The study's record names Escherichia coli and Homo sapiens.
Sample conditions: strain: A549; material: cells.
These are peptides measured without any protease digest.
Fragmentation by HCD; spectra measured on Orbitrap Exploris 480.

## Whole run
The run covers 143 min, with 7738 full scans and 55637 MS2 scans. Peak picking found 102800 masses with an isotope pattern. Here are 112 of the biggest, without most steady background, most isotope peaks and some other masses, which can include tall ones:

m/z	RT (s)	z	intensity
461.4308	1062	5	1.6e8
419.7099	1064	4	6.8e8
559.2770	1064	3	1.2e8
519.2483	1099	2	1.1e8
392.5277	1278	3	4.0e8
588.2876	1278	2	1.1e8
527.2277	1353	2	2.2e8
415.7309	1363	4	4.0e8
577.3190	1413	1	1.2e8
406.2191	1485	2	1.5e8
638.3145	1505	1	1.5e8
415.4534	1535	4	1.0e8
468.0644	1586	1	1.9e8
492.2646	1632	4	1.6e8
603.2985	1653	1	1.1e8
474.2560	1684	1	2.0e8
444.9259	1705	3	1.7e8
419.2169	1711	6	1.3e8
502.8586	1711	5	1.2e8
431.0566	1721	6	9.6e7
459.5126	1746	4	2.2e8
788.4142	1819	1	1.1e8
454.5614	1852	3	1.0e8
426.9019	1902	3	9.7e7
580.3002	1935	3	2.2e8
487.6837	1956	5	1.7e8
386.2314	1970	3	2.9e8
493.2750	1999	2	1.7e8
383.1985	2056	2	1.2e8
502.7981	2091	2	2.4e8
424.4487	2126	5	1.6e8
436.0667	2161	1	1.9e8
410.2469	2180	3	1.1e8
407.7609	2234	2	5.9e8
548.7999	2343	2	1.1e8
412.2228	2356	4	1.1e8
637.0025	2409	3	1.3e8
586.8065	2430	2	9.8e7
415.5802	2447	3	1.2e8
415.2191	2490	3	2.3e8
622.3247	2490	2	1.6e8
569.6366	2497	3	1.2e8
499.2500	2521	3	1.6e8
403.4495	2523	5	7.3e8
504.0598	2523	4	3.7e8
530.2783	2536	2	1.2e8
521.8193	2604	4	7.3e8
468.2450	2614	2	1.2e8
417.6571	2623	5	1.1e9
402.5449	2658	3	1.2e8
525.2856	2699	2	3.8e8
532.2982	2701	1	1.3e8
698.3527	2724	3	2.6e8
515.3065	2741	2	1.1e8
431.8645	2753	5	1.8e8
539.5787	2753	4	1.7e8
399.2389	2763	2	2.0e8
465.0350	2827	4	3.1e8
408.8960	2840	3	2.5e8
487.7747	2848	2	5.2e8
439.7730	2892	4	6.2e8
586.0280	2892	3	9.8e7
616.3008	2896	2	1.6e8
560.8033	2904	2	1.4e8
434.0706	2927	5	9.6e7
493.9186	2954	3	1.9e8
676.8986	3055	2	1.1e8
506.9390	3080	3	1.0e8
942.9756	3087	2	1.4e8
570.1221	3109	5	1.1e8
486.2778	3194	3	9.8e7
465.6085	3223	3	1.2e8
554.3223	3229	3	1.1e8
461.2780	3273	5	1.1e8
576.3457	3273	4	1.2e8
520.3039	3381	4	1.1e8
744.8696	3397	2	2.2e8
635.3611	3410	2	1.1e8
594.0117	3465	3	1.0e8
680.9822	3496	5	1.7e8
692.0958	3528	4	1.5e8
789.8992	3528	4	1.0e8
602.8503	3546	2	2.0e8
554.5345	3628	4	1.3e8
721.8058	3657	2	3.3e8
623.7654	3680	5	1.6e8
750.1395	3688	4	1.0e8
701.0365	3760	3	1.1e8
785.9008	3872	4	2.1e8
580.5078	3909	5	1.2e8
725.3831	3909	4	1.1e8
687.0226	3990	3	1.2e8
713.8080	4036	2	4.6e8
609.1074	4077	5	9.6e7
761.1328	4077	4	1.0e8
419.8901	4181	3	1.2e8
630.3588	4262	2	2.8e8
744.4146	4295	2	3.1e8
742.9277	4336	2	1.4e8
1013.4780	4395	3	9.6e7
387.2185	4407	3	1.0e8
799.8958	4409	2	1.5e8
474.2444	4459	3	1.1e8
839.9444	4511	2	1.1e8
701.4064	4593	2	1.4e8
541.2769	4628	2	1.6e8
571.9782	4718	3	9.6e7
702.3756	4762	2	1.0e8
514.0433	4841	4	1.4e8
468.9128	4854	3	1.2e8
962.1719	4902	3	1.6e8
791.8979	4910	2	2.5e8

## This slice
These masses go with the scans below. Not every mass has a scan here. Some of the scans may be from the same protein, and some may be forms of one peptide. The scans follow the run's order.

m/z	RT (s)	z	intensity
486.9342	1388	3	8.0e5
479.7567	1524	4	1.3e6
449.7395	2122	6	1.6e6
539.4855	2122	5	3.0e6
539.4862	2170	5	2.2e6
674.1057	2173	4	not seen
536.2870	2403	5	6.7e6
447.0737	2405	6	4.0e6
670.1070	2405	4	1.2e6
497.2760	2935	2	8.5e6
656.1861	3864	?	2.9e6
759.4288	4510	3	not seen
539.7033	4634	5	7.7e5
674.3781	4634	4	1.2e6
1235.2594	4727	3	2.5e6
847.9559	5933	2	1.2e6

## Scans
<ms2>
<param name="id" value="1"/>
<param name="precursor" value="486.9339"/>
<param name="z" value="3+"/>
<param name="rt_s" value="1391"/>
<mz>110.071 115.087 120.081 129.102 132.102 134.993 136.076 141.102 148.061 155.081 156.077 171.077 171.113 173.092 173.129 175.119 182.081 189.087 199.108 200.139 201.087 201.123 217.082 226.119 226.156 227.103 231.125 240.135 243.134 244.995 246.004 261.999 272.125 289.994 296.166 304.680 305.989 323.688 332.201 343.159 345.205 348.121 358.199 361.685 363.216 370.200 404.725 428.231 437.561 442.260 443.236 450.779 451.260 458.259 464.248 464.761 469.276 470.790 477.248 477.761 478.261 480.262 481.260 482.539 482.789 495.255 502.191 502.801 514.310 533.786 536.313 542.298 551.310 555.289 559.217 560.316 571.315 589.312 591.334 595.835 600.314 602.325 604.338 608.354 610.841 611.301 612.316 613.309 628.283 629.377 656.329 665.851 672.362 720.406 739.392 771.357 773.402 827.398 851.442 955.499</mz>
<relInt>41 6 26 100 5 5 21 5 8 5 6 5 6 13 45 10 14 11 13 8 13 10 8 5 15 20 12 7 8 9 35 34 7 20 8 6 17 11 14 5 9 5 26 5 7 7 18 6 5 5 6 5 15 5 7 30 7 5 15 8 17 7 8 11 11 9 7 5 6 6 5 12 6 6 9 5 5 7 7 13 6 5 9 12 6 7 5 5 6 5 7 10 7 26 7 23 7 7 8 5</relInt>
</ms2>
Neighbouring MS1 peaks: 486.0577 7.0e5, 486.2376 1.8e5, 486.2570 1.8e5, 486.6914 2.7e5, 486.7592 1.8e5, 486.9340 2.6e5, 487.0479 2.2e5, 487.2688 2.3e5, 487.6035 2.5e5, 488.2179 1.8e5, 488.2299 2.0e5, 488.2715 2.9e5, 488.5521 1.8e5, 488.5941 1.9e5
Fragment annotation: Imm-H (110.07) | b2 2+ (129.10) | y1 (132.10) | y2-H2O (243.13) | b5-NH3 2+ (296.17) | b5 2+ (304.68) | y3 (358.20) | b6-NH3 2+ (361.69) | int(PKH) (363.22) | b6 2+ (370.20) | y4-H2O (477.25) | precursor-NH3 3+ (481.26) | y4 (495.26) | b9-H2O 2+ (542.30) | b9 2+ (551.31) | int(PKHPE) (589.31) | b5 (608.35) | y11 2+ (665.85) | y6 (720.41) | b6 (739.39) | y7 (851.44)
Top candidate: KKDVHMPKHPEL
Est. probability: 99%
Not ruled out: nothing close

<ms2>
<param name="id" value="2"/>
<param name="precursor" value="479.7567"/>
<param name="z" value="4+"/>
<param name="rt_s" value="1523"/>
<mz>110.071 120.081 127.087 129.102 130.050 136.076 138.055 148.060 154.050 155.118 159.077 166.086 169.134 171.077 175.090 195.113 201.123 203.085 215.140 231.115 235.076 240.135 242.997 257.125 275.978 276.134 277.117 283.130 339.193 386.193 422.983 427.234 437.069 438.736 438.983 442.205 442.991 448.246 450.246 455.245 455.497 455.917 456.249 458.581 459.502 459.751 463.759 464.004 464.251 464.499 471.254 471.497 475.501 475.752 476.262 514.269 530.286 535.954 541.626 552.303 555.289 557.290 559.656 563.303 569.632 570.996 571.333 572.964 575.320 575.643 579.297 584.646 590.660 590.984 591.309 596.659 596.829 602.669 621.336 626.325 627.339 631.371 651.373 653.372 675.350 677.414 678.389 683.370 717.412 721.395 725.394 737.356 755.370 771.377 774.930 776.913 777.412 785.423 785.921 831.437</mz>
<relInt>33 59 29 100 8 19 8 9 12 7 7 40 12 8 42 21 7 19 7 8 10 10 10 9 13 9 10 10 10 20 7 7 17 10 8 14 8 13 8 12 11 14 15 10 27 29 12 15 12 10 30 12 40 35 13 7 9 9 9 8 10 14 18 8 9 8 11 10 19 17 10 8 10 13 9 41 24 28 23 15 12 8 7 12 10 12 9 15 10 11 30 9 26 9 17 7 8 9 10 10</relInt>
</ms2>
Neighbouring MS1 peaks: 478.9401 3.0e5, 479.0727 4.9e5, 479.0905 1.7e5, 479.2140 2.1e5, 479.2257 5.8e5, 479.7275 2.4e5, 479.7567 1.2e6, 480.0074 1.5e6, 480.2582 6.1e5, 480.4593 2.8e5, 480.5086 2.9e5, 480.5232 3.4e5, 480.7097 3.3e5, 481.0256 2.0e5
Fragment annotation: Imm-F (120.08) | Imm-Y (136.08) | y1 (166.09) | y2-H2O (276.13) | y2-NH3 (277.12) | b12 3+ (455.92) | b12 3+ M+1 (456.25) | precursor-CH4SO 4+ (463.76) | precursor-NH3 4+ (475.50) | precursor-NH3 4+ M+1 (475.75) | b14 3+ (541.63) | b10 2+ (552.30) | y9 2+ (557.29) | y14 3+ (572.96) | y10 2+ (621.34) | b6 (675.35) | b12 2+ (683.37) | y12 2+ (721.40) | y13-NH3 2+ (776.91) | y13-NH3 2+ M+1 (777.41) | y13 2+ (785.42) | y13 2+ M+1 (785.92)
Top candidate: KAM(+15.99)QSLKSRGYVKEQF
Est. probability: 99%
Not ruled out: nothing close

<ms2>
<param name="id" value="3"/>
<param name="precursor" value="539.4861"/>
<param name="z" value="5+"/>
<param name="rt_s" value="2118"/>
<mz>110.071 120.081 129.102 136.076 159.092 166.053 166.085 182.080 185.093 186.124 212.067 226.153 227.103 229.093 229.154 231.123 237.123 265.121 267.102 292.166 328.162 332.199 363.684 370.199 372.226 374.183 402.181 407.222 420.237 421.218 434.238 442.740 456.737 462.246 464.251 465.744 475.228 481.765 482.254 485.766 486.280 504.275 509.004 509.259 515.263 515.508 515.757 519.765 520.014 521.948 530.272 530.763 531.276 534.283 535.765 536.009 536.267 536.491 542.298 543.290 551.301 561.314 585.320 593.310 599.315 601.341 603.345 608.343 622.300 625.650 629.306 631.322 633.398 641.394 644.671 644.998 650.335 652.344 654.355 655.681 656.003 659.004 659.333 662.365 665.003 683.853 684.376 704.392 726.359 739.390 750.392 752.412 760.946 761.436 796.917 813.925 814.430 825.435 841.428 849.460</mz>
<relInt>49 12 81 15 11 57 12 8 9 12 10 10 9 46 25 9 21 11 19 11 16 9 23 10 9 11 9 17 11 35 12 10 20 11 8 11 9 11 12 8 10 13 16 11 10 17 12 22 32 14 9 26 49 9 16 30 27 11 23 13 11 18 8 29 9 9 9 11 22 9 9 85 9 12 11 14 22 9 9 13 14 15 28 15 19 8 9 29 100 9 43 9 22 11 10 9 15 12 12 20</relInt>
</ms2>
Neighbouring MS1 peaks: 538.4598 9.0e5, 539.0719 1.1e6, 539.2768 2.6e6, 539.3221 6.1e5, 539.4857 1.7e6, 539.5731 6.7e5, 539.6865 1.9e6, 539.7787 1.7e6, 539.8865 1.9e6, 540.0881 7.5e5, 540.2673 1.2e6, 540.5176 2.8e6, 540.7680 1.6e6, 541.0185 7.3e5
Relative to scan 1, the neutral mass is about 1234.61 Da heavier. Shared peaks include scan 1's b2 2+, b5, b6, b6 2+ and b9 2+.
Fragment annotation: Imm-H (110.07) | b2 2+ (129.10) | y1 (166.05) | y2 (265.12) | y6 2+ (363.68) | b6 2+ (370.20) | b3 (372.23) | y3 (402.18) | int(PNLH) (462.25) | y4 (515.26) | y9 2+ (534.28) | b9-H2O 2+ (542.30) | b9 2+ (551.30) | int(PNLHV) (561.31) | b5 (608.34) | y5 (629.31) | y17 3+ (652.34) | y6-CH4SO (662.37) | y12 2+ (683.85) | y6 (726.36) | b6 (739.39) | y14 2+ (796.92) | b14 2+ (813.93) | b14 2+ M+1 (814.43) | y7 (825.44)
Top candidate: KKDVHMPKHPELADKNVPNLHVM(+15.99)
Est. probability: 99%
Not ruled out: nothing close
Looks chimeric with: NNVKFTHAF (2+), giving y1 (166.09) | b2 (229.09) | y2 (237.12) | b3 (328.16) | y3 (374.18) | y4 (475.23) | y5 (622.30) | y6 (750.39) | b7 (841.43) | y7 (849.46)

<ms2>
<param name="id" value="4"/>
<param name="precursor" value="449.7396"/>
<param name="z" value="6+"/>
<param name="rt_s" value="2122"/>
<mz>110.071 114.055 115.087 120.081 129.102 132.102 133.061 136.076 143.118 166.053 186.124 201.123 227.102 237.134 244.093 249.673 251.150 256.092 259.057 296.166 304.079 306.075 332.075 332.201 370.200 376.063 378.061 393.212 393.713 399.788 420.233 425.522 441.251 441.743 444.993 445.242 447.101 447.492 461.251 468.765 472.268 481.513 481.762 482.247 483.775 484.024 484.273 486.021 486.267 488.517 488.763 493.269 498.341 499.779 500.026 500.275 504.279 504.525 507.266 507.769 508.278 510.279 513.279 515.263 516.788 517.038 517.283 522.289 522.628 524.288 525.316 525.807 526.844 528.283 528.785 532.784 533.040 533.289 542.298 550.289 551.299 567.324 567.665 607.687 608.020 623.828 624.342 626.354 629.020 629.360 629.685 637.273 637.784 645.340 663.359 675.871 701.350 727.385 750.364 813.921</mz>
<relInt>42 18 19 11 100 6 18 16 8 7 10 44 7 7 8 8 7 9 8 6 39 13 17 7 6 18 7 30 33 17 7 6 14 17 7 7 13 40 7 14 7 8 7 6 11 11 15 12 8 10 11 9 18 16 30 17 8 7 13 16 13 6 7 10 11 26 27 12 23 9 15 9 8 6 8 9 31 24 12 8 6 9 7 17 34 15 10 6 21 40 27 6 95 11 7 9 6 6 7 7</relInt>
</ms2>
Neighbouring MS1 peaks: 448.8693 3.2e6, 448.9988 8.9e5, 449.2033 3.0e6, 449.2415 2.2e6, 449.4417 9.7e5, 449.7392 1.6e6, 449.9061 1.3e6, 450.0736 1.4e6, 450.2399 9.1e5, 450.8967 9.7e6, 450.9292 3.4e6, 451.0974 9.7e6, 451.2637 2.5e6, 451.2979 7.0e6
The same neutral mass as scan 3, at another charge and at about the same time. The peaks in common include that scan's b2 2+, b6 2+, b9 2+, b14 2+, y1 and y4.
Fragment annotation: Imm-H (110.07) | b2 2+ (129.10) | y1 (166.05) | y2-CH4SO (201.12) | b5-NH3 2+ (296.17) | b6 2+ (370.20) | y4 (515.26) | b9-H2O 2+ (542.30) | b9 2+ (551.30) | b14 2+ (813.92)
Top candidate: KKDVHMPKHPELADKNVPNLHVM(+15.99)
Est. probability: 85%
Not ruled out: nothing close

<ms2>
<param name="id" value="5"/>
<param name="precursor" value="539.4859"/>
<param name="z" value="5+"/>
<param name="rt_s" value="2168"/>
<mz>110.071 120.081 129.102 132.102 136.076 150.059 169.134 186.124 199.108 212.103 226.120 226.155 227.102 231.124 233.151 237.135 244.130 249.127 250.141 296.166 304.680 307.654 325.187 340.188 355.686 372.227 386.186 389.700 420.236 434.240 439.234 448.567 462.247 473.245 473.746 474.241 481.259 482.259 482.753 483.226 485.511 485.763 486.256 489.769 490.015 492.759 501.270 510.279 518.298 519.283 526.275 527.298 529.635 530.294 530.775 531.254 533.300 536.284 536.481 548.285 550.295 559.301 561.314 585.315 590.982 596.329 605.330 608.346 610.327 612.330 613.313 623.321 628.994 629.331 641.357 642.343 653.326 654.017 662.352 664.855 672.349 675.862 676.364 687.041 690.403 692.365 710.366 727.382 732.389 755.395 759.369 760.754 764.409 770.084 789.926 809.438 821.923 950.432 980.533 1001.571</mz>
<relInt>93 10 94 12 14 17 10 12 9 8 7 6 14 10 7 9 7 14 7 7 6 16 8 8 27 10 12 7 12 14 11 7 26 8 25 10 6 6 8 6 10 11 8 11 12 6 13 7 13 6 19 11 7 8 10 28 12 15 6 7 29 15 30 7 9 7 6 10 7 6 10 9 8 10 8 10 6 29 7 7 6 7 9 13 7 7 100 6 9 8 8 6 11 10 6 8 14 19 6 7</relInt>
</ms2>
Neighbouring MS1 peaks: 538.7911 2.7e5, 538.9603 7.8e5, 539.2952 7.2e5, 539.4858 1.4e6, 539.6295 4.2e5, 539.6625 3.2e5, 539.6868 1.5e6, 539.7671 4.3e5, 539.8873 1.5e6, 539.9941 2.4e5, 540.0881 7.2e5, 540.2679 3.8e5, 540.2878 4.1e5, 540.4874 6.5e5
Same precursor as scan 3. A modification may sit on another residue here, which would move the fragments between the two sites. Recurring here: that scan's b2 2+, b3 and b5.
Fragment annotation: Imm-H (110.07) | b2 2+ (129.10) | y1 (150.06) | int(PE-CO) (199.11) | int(PN) (212.10) | int(PK) (226.16) | int(PE) (227.10) | int(VH) (237.14) | int(KD) (244.13) | y2 (249.13) | y4 2+ (250.14) | b5-NH3 2+ (296.17) | b5 2+ (304.68) | int(PNL) (325.19) | int(PEL) (340.19) | y6 2+ (355.69) | b3 (372.23) | y3 (386.19) | b11 3+ (448.57) | y8 2+ (462.25) | y4-H2O (481.26) | b8-NH3 2+ (482.26) | y14 3+ (526.28) | b14 3+ (548.29) | b9-H2O 2+ (550.30) | b9 2+ (559.30) | int(PNLHV) (561.31) | b15 3+ (590.98) | b5 (608.35) | y5 (613.31) | b16 3+ (628.99) | b16 3+ M+1 (629.33) | b11 2+ (672.35) | y12 2+ (675.86) | y12 2+ M+1 (676.36) | y6 (710.37) | b19 3+ (732.39) | b6 (755.40) | b13 2+ (764.41) | b20 3+ (770.08) | y7 (809.44) | b14 2+ (821.92) | b8 (980.53)
Top candidate: KKDVHM(+15.99)PKHPELADKNVPNLHVM
Est. probability: 99%
Not ruled out: nothing close

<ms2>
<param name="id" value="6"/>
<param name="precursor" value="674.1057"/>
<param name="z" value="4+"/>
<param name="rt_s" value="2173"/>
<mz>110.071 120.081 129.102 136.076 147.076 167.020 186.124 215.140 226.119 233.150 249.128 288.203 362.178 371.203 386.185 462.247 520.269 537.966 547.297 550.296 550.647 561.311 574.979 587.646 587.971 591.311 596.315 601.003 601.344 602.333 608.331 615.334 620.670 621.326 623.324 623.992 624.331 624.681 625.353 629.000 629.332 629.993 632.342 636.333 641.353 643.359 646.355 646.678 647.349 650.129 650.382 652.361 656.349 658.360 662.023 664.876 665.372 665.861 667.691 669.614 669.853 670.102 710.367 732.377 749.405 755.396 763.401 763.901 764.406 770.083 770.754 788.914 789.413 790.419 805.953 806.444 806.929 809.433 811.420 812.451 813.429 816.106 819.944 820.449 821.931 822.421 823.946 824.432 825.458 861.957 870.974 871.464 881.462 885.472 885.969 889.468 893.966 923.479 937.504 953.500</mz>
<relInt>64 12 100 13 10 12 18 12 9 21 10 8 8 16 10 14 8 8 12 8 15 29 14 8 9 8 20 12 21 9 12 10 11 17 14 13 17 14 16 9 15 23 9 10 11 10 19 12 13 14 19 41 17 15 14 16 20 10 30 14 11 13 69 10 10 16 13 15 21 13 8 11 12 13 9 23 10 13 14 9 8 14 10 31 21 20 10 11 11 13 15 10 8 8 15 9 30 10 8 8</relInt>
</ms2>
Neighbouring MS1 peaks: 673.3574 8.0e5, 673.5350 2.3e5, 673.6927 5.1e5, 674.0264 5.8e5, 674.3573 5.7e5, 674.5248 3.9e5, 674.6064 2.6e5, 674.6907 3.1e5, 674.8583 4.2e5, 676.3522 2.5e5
The same neutral mass as scan 5, in a different charge state and at about the same time. The peaks in common include that scan's b16 3+, b19 3+, b20 3+, y2, y3, y6, y7 and y8 2+.
Fragment annotation: Imm-H (110.07) | b2 2+ (129.10) | y2 (249.13) | y3 (386.19) | y8 2+ (462.25) | b9-H2O 2+ (550.30) | b16 3+ (629.00) | b16 3+ M+1 (629.33) | b17 3+ (662.02) | precursor-H2O 4+ (669.61) | precursor-NH3 4+ (669.85) | precursor-NH3 4+ M+1 (670.10) | y6 (710.37) | b19 3+ (732.38) | b6 (755.40) | b13 2+ (764.41) | b20 3+ (770.08) | y14 2+ (788.91) | y14 2+ M+1 (789.41) | y7 (809.43) | b14 2+ (821.93) | b15 2+ (885.97) | y8 (923.48)
Top candidate: KKDVHM(+15.99)PKHPELADKNVPNLHVM
Est. probability: 99%
Not ruled out: nothing close

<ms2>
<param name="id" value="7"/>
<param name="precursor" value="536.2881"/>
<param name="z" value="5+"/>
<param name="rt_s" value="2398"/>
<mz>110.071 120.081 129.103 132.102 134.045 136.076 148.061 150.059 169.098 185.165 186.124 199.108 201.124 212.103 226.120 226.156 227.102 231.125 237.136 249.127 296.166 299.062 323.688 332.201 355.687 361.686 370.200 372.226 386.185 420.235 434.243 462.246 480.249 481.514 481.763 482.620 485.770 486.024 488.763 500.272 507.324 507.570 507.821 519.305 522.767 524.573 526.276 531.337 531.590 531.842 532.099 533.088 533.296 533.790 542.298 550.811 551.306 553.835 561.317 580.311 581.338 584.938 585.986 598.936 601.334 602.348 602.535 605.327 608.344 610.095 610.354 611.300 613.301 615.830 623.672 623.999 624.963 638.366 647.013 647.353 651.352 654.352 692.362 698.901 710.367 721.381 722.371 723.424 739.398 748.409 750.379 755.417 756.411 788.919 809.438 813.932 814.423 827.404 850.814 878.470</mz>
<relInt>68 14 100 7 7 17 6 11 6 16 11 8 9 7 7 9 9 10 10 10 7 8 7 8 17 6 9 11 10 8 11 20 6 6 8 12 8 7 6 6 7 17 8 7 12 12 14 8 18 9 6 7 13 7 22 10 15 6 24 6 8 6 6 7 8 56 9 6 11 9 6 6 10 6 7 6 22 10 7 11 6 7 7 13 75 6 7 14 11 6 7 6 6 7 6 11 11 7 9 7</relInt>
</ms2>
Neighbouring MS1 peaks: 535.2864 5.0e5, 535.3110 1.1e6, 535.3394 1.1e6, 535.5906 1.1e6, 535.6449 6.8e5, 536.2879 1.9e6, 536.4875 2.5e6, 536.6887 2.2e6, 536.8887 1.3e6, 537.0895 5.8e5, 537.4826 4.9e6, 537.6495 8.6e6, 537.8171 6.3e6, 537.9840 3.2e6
Against scan 5, this peptide measures about 15.99 Da lighter. Shared peaks include scan 5's y1, y2, y3, y6, y6 2+, y7, y8 2+ and y14 3+. Shifted by that mass, divided by the ion's charge: that scan's b6 to 739.40, b9 2+ to 551.31, b13 2+ to 756.41, b14 2+ to 813.93, b16 3+ to 623.67.
Fragment annotation: Imm-H (110.07) | b2 2+ (129.10) | y1 (150.06) | int(PE-CO) (199.11) | int(PN) (212.10) | int(PK) (226.16) | int(PE) (227.10) | int(VH) (237.14) | y2 (249.13) | b5-NH3 2+ (296.17) | y6 2+ (355.69) | b6-NH3 2+ (361.69) | b6 2+ (370.20) | b3 (372.23) | y3 (386.19) | y8 2+ (462.25) | y14 3+ (526.28) | b9-H2O 2+ (542.30) | b9 2+ (551.31) | int(PNLHV) (561.32) | b5 (608.34) | b16 3+ (623.67) | y17 3+ (647.01) | int(PELADK) (654.35) | y6 (710.37) | b6-H2O (721.38) | b6-NH3 (722.37) | b6 (739.40) | b13 2+ (756.41) | y14 2+ (788.92) | y7 (809.44) | b14 2+ (813.93)
Top candidate: KKDVHMPKHPELADKNVPNLHVM
Est. probability: 99%
Not ruled out: nothing close

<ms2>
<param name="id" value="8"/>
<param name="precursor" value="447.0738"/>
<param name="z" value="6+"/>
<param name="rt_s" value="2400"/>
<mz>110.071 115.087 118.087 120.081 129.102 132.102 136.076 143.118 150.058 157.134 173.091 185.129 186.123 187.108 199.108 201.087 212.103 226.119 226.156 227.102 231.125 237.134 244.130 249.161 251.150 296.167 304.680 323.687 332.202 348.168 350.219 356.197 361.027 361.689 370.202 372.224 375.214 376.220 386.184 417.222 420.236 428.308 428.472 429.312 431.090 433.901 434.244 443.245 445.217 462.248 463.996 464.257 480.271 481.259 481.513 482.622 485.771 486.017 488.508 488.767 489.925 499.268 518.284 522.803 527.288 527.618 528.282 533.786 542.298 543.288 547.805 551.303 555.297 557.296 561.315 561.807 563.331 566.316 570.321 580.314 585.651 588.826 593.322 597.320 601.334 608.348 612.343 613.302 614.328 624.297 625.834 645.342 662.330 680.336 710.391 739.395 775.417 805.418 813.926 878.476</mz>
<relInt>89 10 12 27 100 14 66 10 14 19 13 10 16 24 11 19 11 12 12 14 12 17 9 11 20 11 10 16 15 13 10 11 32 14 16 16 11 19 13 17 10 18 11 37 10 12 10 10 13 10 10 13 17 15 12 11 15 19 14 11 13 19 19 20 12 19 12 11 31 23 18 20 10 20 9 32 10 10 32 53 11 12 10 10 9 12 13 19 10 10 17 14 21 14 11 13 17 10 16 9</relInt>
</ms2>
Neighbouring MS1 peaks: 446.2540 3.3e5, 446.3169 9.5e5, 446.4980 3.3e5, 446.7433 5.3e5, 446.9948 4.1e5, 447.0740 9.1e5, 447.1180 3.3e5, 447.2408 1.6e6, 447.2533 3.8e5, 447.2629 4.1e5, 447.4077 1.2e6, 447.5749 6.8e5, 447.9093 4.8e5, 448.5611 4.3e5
Same neutral mass as scan 7, at another charge and at about the same time. Recurring here: scan 7's b5, b6, b6 2+, b9 2+, b14 2+, y1, y3 and y8 2+.
Fragment annotation: Imm-H (110.07) | b2 2+ (129.10) | y1 (150.06) | b5-NH3 2+ (296.17) | b5 2+ (304.68) | int(LHV) (350.22) | b6-NH3 2+ (361.69) | b6 2+ (370.20) | b3 (372.22) | y3 (386.18) | y8 2+ (462.25) | y4-H2O (481.26) | y4 (499.27) | b9-H2O 2+ (542.30) | b9 2+ (551.30) | int(PNLHV) (561.32) | b15 3+ (585.65) | b5 (608.35) | y5 (613.30) | b6 (739.40) | b14-NH3 2+ (805.42) | b14 2+ (813.93)
Top candidate: KKDVHMPKHPELADKNVPNLHVM
Est. probability: 99%
Not ruled out: nothing close

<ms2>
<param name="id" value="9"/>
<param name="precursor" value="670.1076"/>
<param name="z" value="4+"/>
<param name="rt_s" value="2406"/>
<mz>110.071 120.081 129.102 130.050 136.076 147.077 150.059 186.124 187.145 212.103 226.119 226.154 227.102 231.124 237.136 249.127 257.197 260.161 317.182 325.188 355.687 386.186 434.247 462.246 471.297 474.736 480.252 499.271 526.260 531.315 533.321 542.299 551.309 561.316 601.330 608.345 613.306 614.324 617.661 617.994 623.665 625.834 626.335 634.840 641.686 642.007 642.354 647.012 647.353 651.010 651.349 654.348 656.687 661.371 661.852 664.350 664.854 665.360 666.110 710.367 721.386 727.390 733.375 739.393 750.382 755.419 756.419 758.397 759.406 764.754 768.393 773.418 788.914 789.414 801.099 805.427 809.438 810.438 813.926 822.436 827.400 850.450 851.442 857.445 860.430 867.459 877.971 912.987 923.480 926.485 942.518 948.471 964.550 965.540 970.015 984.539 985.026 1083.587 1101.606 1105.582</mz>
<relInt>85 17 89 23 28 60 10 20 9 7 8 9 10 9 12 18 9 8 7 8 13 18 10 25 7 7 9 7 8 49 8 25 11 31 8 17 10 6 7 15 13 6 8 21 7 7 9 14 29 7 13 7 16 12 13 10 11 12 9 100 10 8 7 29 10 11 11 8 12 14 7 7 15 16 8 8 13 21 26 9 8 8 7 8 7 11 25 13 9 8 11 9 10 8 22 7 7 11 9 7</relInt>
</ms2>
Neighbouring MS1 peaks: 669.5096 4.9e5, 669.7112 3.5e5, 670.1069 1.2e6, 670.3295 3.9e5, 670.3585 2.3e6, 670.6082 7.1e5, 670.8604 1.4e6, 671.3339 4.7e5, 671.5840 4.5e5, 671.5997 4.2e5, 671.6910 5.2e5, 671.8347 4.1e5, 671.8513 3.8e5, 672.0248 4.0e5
Same neutral mass as scan 8, in a different charge state and at about the same time. Shared peaks include scan 8's b6, b9 2+, b14 2+, y1, y3, y4, y5 and y8 2+.
Fragment annotation: Imm-H (110.07) | b2 2+ (129.10) | y1 (150.06) | int(PN) (212.10) | int(PK) (226.15) | int(PE) (227.10) | int(VH) (237.14) | y2 (249.13) | b2 (257.20) | int(PNL) (325.19) | y6 2+ (355.69) | y3 (386.19) | y8 2+ (462.25) | b4 (471.30) | y4 (499.27) | b9-H2O 2+ (542.30) | b9 2+ (551.31) | int(PNLHV) (561.32) | b5 (608.35) | y5 (613.31) | b16 3+ (623.67) | y17 3+ (647.01) | int(PELADK) (654.35) | b17 3+ (656.69) | b11 2+ (664.35) | b11 2+ M+1 (664.85) | b11 2+ M+2 (665.36) | y6 (710.37) | b6-H2O (721.39) | b6 (739.39) | b13 2+ (756.42) | b20 3+ (764.75) | y14 2+ (788.91) | y14 2+ M+1 (789.41) | b14-NH3 2+ (805.43) | y7 (809.44) | b21 3+ (810.44) | b14 2+ (813.93) | y22 3+ (850.45) | y15 2+ (857.45) | b15 2+ (877.97) | y16-NH3 2+ (912.99) | y8 (923.48) | b16-NH3 2+ (926.49) | b8 (964.55) | y17 2+ (970.02) | b17 2+ (984.54) | b9-H2O (1083.59) | b9 (1101.61)
Top candidate: KKDVHMPKHPELADKNVPNLHVM
Est. probability: 99%
Not ruled out: nothing close

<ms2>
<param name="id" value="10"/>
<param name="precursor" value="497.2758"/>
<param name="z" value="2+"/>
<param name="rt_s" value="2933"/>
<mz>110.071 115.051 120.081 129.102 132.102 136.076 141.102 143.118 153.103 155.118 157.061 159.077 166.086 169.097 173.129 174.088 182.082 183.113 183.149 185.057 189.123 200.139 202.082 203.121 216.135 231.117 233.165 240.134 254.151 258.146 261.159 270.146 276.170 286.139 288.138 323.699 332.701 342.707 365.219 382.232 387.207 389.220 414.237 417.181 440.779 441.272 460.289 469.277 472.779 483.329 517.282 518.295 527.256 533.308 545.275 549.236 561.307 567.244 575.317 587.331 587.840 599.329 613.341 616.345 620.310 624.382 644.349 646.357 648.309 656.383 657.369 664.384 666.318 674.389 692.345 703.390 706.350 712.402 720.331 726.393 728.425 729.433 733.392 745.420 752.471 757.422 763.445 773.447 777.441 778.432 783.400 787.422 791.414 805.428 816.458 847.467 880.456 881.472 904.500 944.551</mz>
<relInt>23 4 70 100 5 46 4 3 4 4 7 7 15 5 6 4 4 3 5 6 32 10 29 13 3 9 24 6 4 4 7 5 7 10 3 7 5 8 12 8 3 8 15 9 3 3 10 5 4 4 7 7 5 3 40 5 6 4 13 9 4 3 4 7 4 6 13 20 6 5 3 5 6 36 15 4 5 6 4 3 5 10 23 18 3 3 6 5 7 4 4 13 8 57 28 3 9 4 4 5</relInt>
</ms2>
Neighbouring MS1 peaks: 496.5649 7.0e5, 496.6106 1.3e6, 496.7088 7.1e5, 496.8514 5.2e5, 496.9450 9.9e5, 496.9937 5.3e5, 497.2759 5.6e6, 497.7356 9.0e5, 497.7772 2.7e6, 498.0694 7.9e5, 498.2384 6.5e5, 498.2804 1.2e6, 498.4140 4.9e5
Fragment annotation: Imm-F (120.08) | y2 (189.12) | a2 (233.17) | b2 (261.16) | int(EGV) (286.14) | int(GVM) (288.14) | int(GVMV) (387.21) | int(KEGV) (414.24) | int(EGVM) (417.18) | b4 (518.30) | b5 (575.32) | b6-H2O (656.38) | b6-NH3 (657.37) | b6 (674.39) | y7 (733.39) | b7-H2O (787.42) | b7 (805.43) | y8 (880.46) | b8 (904.50)
Top candidate: LFKEGVMVA
Est. probability: 99%
Not ruled out: nothing close

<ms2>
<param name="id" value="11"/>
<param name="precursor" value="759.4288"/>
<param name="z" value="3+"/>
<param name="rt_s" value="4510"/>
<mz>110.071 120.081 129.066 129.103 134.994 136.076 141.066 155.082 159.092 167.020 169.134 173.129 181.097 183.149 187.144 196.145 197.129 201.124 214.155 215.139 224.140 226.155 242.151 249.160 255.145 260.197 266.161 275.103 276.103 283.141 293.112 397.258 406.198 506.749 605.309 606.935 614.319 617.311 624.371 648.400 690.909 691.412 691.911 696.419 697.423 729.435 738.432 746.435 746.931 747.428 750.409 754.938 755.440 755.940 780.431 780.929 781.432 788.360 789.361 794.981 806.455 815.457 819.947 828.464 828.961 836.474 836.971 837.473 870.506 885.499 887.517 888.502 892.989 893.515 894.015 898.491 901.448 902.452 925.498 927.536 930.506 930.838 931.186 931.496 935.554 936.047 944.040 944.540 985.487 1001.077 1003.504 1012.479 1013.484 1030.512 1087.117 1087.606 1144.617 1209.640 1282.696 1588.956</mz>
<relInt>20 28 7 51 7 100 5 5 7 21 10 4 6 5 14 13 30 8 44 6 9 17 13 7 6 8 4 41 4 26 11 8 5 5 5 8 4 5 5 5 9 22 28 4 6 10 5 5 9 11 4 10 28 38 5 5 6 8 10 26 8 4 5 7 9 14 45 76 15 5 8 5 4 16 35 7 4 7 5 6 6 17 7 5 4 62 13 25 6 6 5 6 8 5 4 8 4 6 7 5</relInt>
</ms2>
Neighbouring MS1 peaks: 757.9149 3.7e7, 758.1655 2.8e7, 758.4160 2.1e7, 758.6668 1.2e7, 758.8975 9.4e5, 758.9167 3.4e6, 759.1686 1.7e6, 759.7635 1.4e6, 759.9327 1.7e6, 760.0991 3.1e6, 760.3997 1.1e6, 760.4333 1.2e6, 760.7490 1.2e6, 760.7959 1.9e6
Fragment annotation: Imm-H (110.07) | Imm-Y (136.08) | y2 (260.20) | b2-H2O (275.10) | int(PGQ) (283.14) | b2 (293.11) | y3 (397.26) | b3 (406.20) | y17 3+ (624.37) | y14 2+ (794.98) | y16 2+ (887.52) | y17-NH3 2+ (927.54) | y17 2+ (936.05) | y14 (1588.96)
Top candidate: (+42.01)-SYIPGQPVTAVVQRVEIHKL
Est. probability: 90%
Not ruled out: nothing close

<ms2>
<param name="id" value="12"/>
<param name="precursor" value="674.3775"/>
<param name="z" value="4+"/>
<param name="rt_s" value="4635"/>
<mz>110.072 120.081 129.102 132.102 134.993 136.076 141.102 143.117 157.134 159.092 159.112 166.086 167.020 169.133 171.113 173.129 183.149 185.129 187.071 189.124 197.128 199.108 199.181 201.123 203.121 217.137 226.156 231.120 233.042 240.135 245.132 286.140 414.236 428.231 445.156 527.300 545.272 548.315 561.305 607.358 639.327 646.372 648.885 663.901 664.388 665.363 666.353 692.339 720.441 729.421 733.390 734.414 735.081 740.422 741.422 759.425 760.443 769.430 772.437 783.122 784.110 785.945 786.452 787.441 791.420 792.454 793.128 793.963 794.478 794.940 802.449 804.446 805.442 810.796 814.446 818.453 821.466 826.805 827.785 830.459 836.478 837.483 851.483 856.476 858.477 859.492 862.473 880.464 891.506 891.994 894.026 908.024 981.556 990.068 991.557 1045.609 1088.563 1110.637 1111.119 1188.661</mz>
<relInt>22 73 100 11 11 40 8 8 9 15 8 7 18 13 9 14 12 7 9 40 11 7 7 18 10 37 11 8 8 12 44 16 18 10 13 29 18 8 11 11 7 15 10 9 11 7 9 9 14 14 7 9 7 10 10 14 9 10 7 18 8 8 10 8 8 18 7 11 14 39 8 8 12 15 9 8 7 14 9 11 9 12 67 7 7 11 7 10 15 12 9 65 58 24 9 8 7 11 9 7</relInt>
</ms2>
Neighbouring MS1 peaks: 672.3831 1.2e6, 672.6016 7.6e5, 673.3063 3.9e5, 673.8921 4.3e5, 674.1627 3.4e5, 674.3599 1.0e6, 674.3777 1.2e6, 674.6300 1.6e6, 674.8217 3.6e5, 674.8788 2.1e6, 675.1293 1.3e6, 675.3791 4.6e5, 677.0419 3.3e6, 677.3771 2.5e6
Against scan 10, the neutral mass is about 1700.94 Da heavier. The peaks in common include that scan's y2, y7 and y8.
Fragment annotation: Imm-F (120.08) | Imm-Y (136.08) | y2-H2O (171.11) | y2 (189.12) | a2 (217.14) | b2 (245.13) | int(EGV) (286.14) | int(KEGV) (414.24) | b9-NH3 2+ (548.32) | b11 2+ (648.89) | b6 (729.42) | y7 (733.39) | b18 3+ (740.42) | y19 3+ (741.42) | b19 3+ (759.43) | b13-H2O 2+ (785.95) | b13-H2O 2+ M+1 (786.45) | b20 3+ (792.45) | b13 2+ (794.94) | b14 2+ (851.48) | y8 (880.46) | b15 2+ (908.02) | b16 2+ (981.56) | b17 2+ (1045.61)
Top candidate: MLMPKKNRIAIYELLFKEGVMVA
Est. probability: 99%
Not ruled out: nothing close

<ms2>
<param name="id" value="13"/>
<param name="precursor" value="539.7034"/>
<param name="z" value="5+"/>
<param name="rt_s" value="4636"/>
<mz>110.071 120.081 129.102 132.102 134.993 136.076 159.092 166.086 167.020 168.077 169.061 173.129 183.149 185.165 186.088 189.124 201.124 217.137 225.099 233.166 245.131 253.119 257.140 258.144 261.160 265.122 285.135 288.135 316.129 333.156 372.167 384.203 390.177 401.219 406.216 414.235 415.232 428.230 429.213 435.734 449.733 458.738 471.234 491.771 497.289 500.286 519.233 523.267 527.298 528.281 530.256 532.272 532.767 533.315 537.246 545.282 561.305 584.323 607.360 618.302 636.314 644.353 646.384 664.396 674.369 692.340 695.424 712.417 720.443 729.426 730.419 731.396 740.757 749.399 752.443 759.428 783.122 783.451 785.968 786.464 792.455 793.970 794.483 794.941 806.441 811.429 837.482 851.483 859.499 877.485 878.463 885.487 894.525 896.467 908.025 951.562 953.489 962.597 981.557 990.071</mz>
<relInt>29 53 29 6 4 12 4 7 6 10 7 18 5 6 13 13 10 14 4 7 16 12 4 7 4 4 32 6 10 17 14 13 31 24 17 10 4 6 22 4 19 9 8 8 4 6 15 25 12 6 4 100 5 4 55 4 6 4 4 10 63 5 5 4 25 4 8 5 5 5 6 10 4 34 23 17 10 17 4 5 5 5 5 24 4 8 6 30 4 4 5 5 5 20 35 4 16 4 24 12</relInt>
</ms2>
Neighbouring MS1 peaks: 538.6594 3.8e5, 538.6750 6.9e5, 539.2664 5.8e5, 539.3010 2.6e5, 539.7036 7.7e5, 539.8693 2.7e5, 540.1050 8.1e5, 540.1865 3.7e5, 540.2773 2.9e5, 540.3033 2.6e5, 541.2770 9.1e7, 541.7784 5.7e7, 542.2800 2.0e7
Same neutral mass as scan 12, at another charge and at about the same time. The peaks in common include scan 12's b2, b13 2+, b14 2+, b15 2+, b16 2+, b19 3+, b20 3+ and y2.
Fragment annotation: Imm-F (120.08) | Imm-Y (136.08) | y2 (189.12) | a2 (217.14) | b2 (245.13) | int(KEGV) (414.24) | b8-NH3 2+ (491.77) | b8 2+ (500.29) | b12 2+ (730.42) | b19 3+ (759.43) | b20 3+ (792.46) | b13 2+ (794.94) | b14 2+ (851.48) | b15 2+ (908.03) | b16 2+ (981.56)
Top candidate: MLMPKKNRIAIYELLFKEGVMVA
Est. probability: 99%
Not ruled out: nothing close

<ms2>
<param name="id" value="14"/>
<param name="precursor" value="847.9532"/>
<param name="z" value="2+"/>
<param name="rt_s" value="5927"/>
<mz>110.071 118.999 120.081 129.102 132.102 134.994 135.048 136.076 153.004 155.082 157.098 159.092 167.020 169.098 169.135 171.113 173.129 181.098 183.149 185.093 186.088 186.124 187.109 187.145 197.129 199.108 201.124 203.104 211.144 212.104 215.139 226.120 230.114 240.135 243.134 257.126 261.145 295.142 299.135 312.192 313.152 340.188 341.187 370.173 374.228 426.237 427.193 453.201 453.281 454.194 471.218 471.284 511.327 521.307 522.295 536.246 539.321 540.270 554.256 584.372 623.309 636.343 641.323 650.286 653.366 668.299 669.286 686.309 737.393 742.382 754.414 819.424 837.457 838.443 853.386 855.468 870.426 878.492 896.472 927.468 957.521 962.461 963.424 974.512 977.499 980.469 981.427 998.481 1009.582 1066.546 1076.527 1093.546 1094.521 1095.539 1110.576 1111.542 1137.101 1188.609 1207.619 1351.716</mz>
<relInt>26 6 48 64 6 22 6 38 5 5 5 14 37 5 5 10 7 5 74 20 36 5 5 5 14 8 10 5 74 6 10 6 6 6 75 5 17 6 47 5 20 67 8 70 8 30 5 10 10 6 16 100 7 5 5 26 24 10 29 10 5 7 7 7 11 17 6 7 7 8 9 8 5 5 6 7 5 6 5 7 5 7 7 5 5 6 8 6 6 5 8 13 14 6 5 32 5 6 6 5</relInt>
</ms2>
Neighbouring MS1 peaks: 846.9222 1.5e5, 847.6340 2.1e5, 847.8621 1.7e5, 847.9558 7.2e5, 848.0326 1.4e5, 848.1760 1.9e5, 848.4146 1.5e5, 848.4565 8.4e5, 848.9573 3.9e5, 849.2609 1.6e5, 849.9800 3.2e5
Fragment annotation: y1 (132.10) | a2 (157.10) | b2 (185.09) | y2-H2O (243.13) | int(ANA) (257.13) | y2 (261.15) | int(TNP-H2O) (295.14) | b3 (299.14) | int(TNP) (313.15) | int(PLE) (340.19) | b4 (370.17) | y3 (374.23) | int(PSQL) (426.24) | int(NPSQ) (427.19) | b5-NH3 (454.19) | b5 (471.22) | y4 (471.28) | int(PSQLL) (539.32) | b6-H2O (554.26) | y5 (584.37) | b7-H2O (668.30) | b7-NH3 (669.29) | b7 (686.31) | b10-NH3 (981.43) | y9 (1009.58) | b11-H2O (1093.55) | b11-NH3 (1094.52) | b11 (1111.54)
Top candidate: (+42.01)-AANATTNPSQLLPLEL
Est. probability: 99%
Not ruled out: nothing close

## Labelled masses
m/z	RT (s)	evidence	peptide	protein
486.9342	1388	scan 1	KKDVHMPKHPEL	RPS10 (or a close relative)
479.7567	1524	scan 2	KAM(+15.99)QSLKSRGYVKEQF	RPS10
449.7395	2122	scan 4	KKDVHMPKHPELADKNVPNLHVM(+15.99)	RPS10 (or a close relative)
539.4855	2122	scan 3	KKDVHMPKHPELADKNVPNLHVM(+15.99)	RPS10 (or a close relative)
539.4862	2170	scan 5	KKDVHM(+15.99)PKHPELADKNVPNLHVM	RPS10 (or a close relative)
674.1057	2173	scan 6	KKDVHM(+15.99)PKHPELADKNVPNLHVM	RPS10 (or a close relative)
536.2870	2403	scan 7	KKDVHMPKHPELADKNVPNLHVM	RPS10 (or a close relative)
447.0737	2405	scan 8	KKDVHMPKHPELADKNVPNLHVM	RPS10 (or a close relative)
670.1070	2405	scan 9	KKDVHMPKHPELADKNVPNLHVM	RPS10 (or a close relative)
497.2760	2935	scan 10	LFKEGVMVA	RPS10 (or a close relative)
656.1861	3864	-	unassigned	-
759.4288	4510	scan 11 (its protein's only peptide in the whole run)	(+42.01)-SYIPGQPVTAVVQRVEIHKL	TAX1BP3 (rests on one peptide)
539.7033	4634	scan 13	MLMPKKNRIAIYELLFKEGVMVA	RPS10
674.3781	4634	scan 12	MLMPKKNRIAIYELLFKEGVMVA	RPS10
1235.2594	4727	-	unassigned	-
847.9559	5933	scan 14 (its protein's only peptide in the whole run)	(+42.01)-AANATTNPSQLLPLEL	LSM5 (rests on one peptide)

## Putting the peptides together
- Scans 1, 2, 3, 4, 5, 6, 7, 8, 9, 10, 12 and 13: 5 peptides of Small ribosomal subunit protein eS10 (RPS10, P46783). These scans cover residues 1-62 of its 165 residues. 3 of the peptides could also come from a close relative.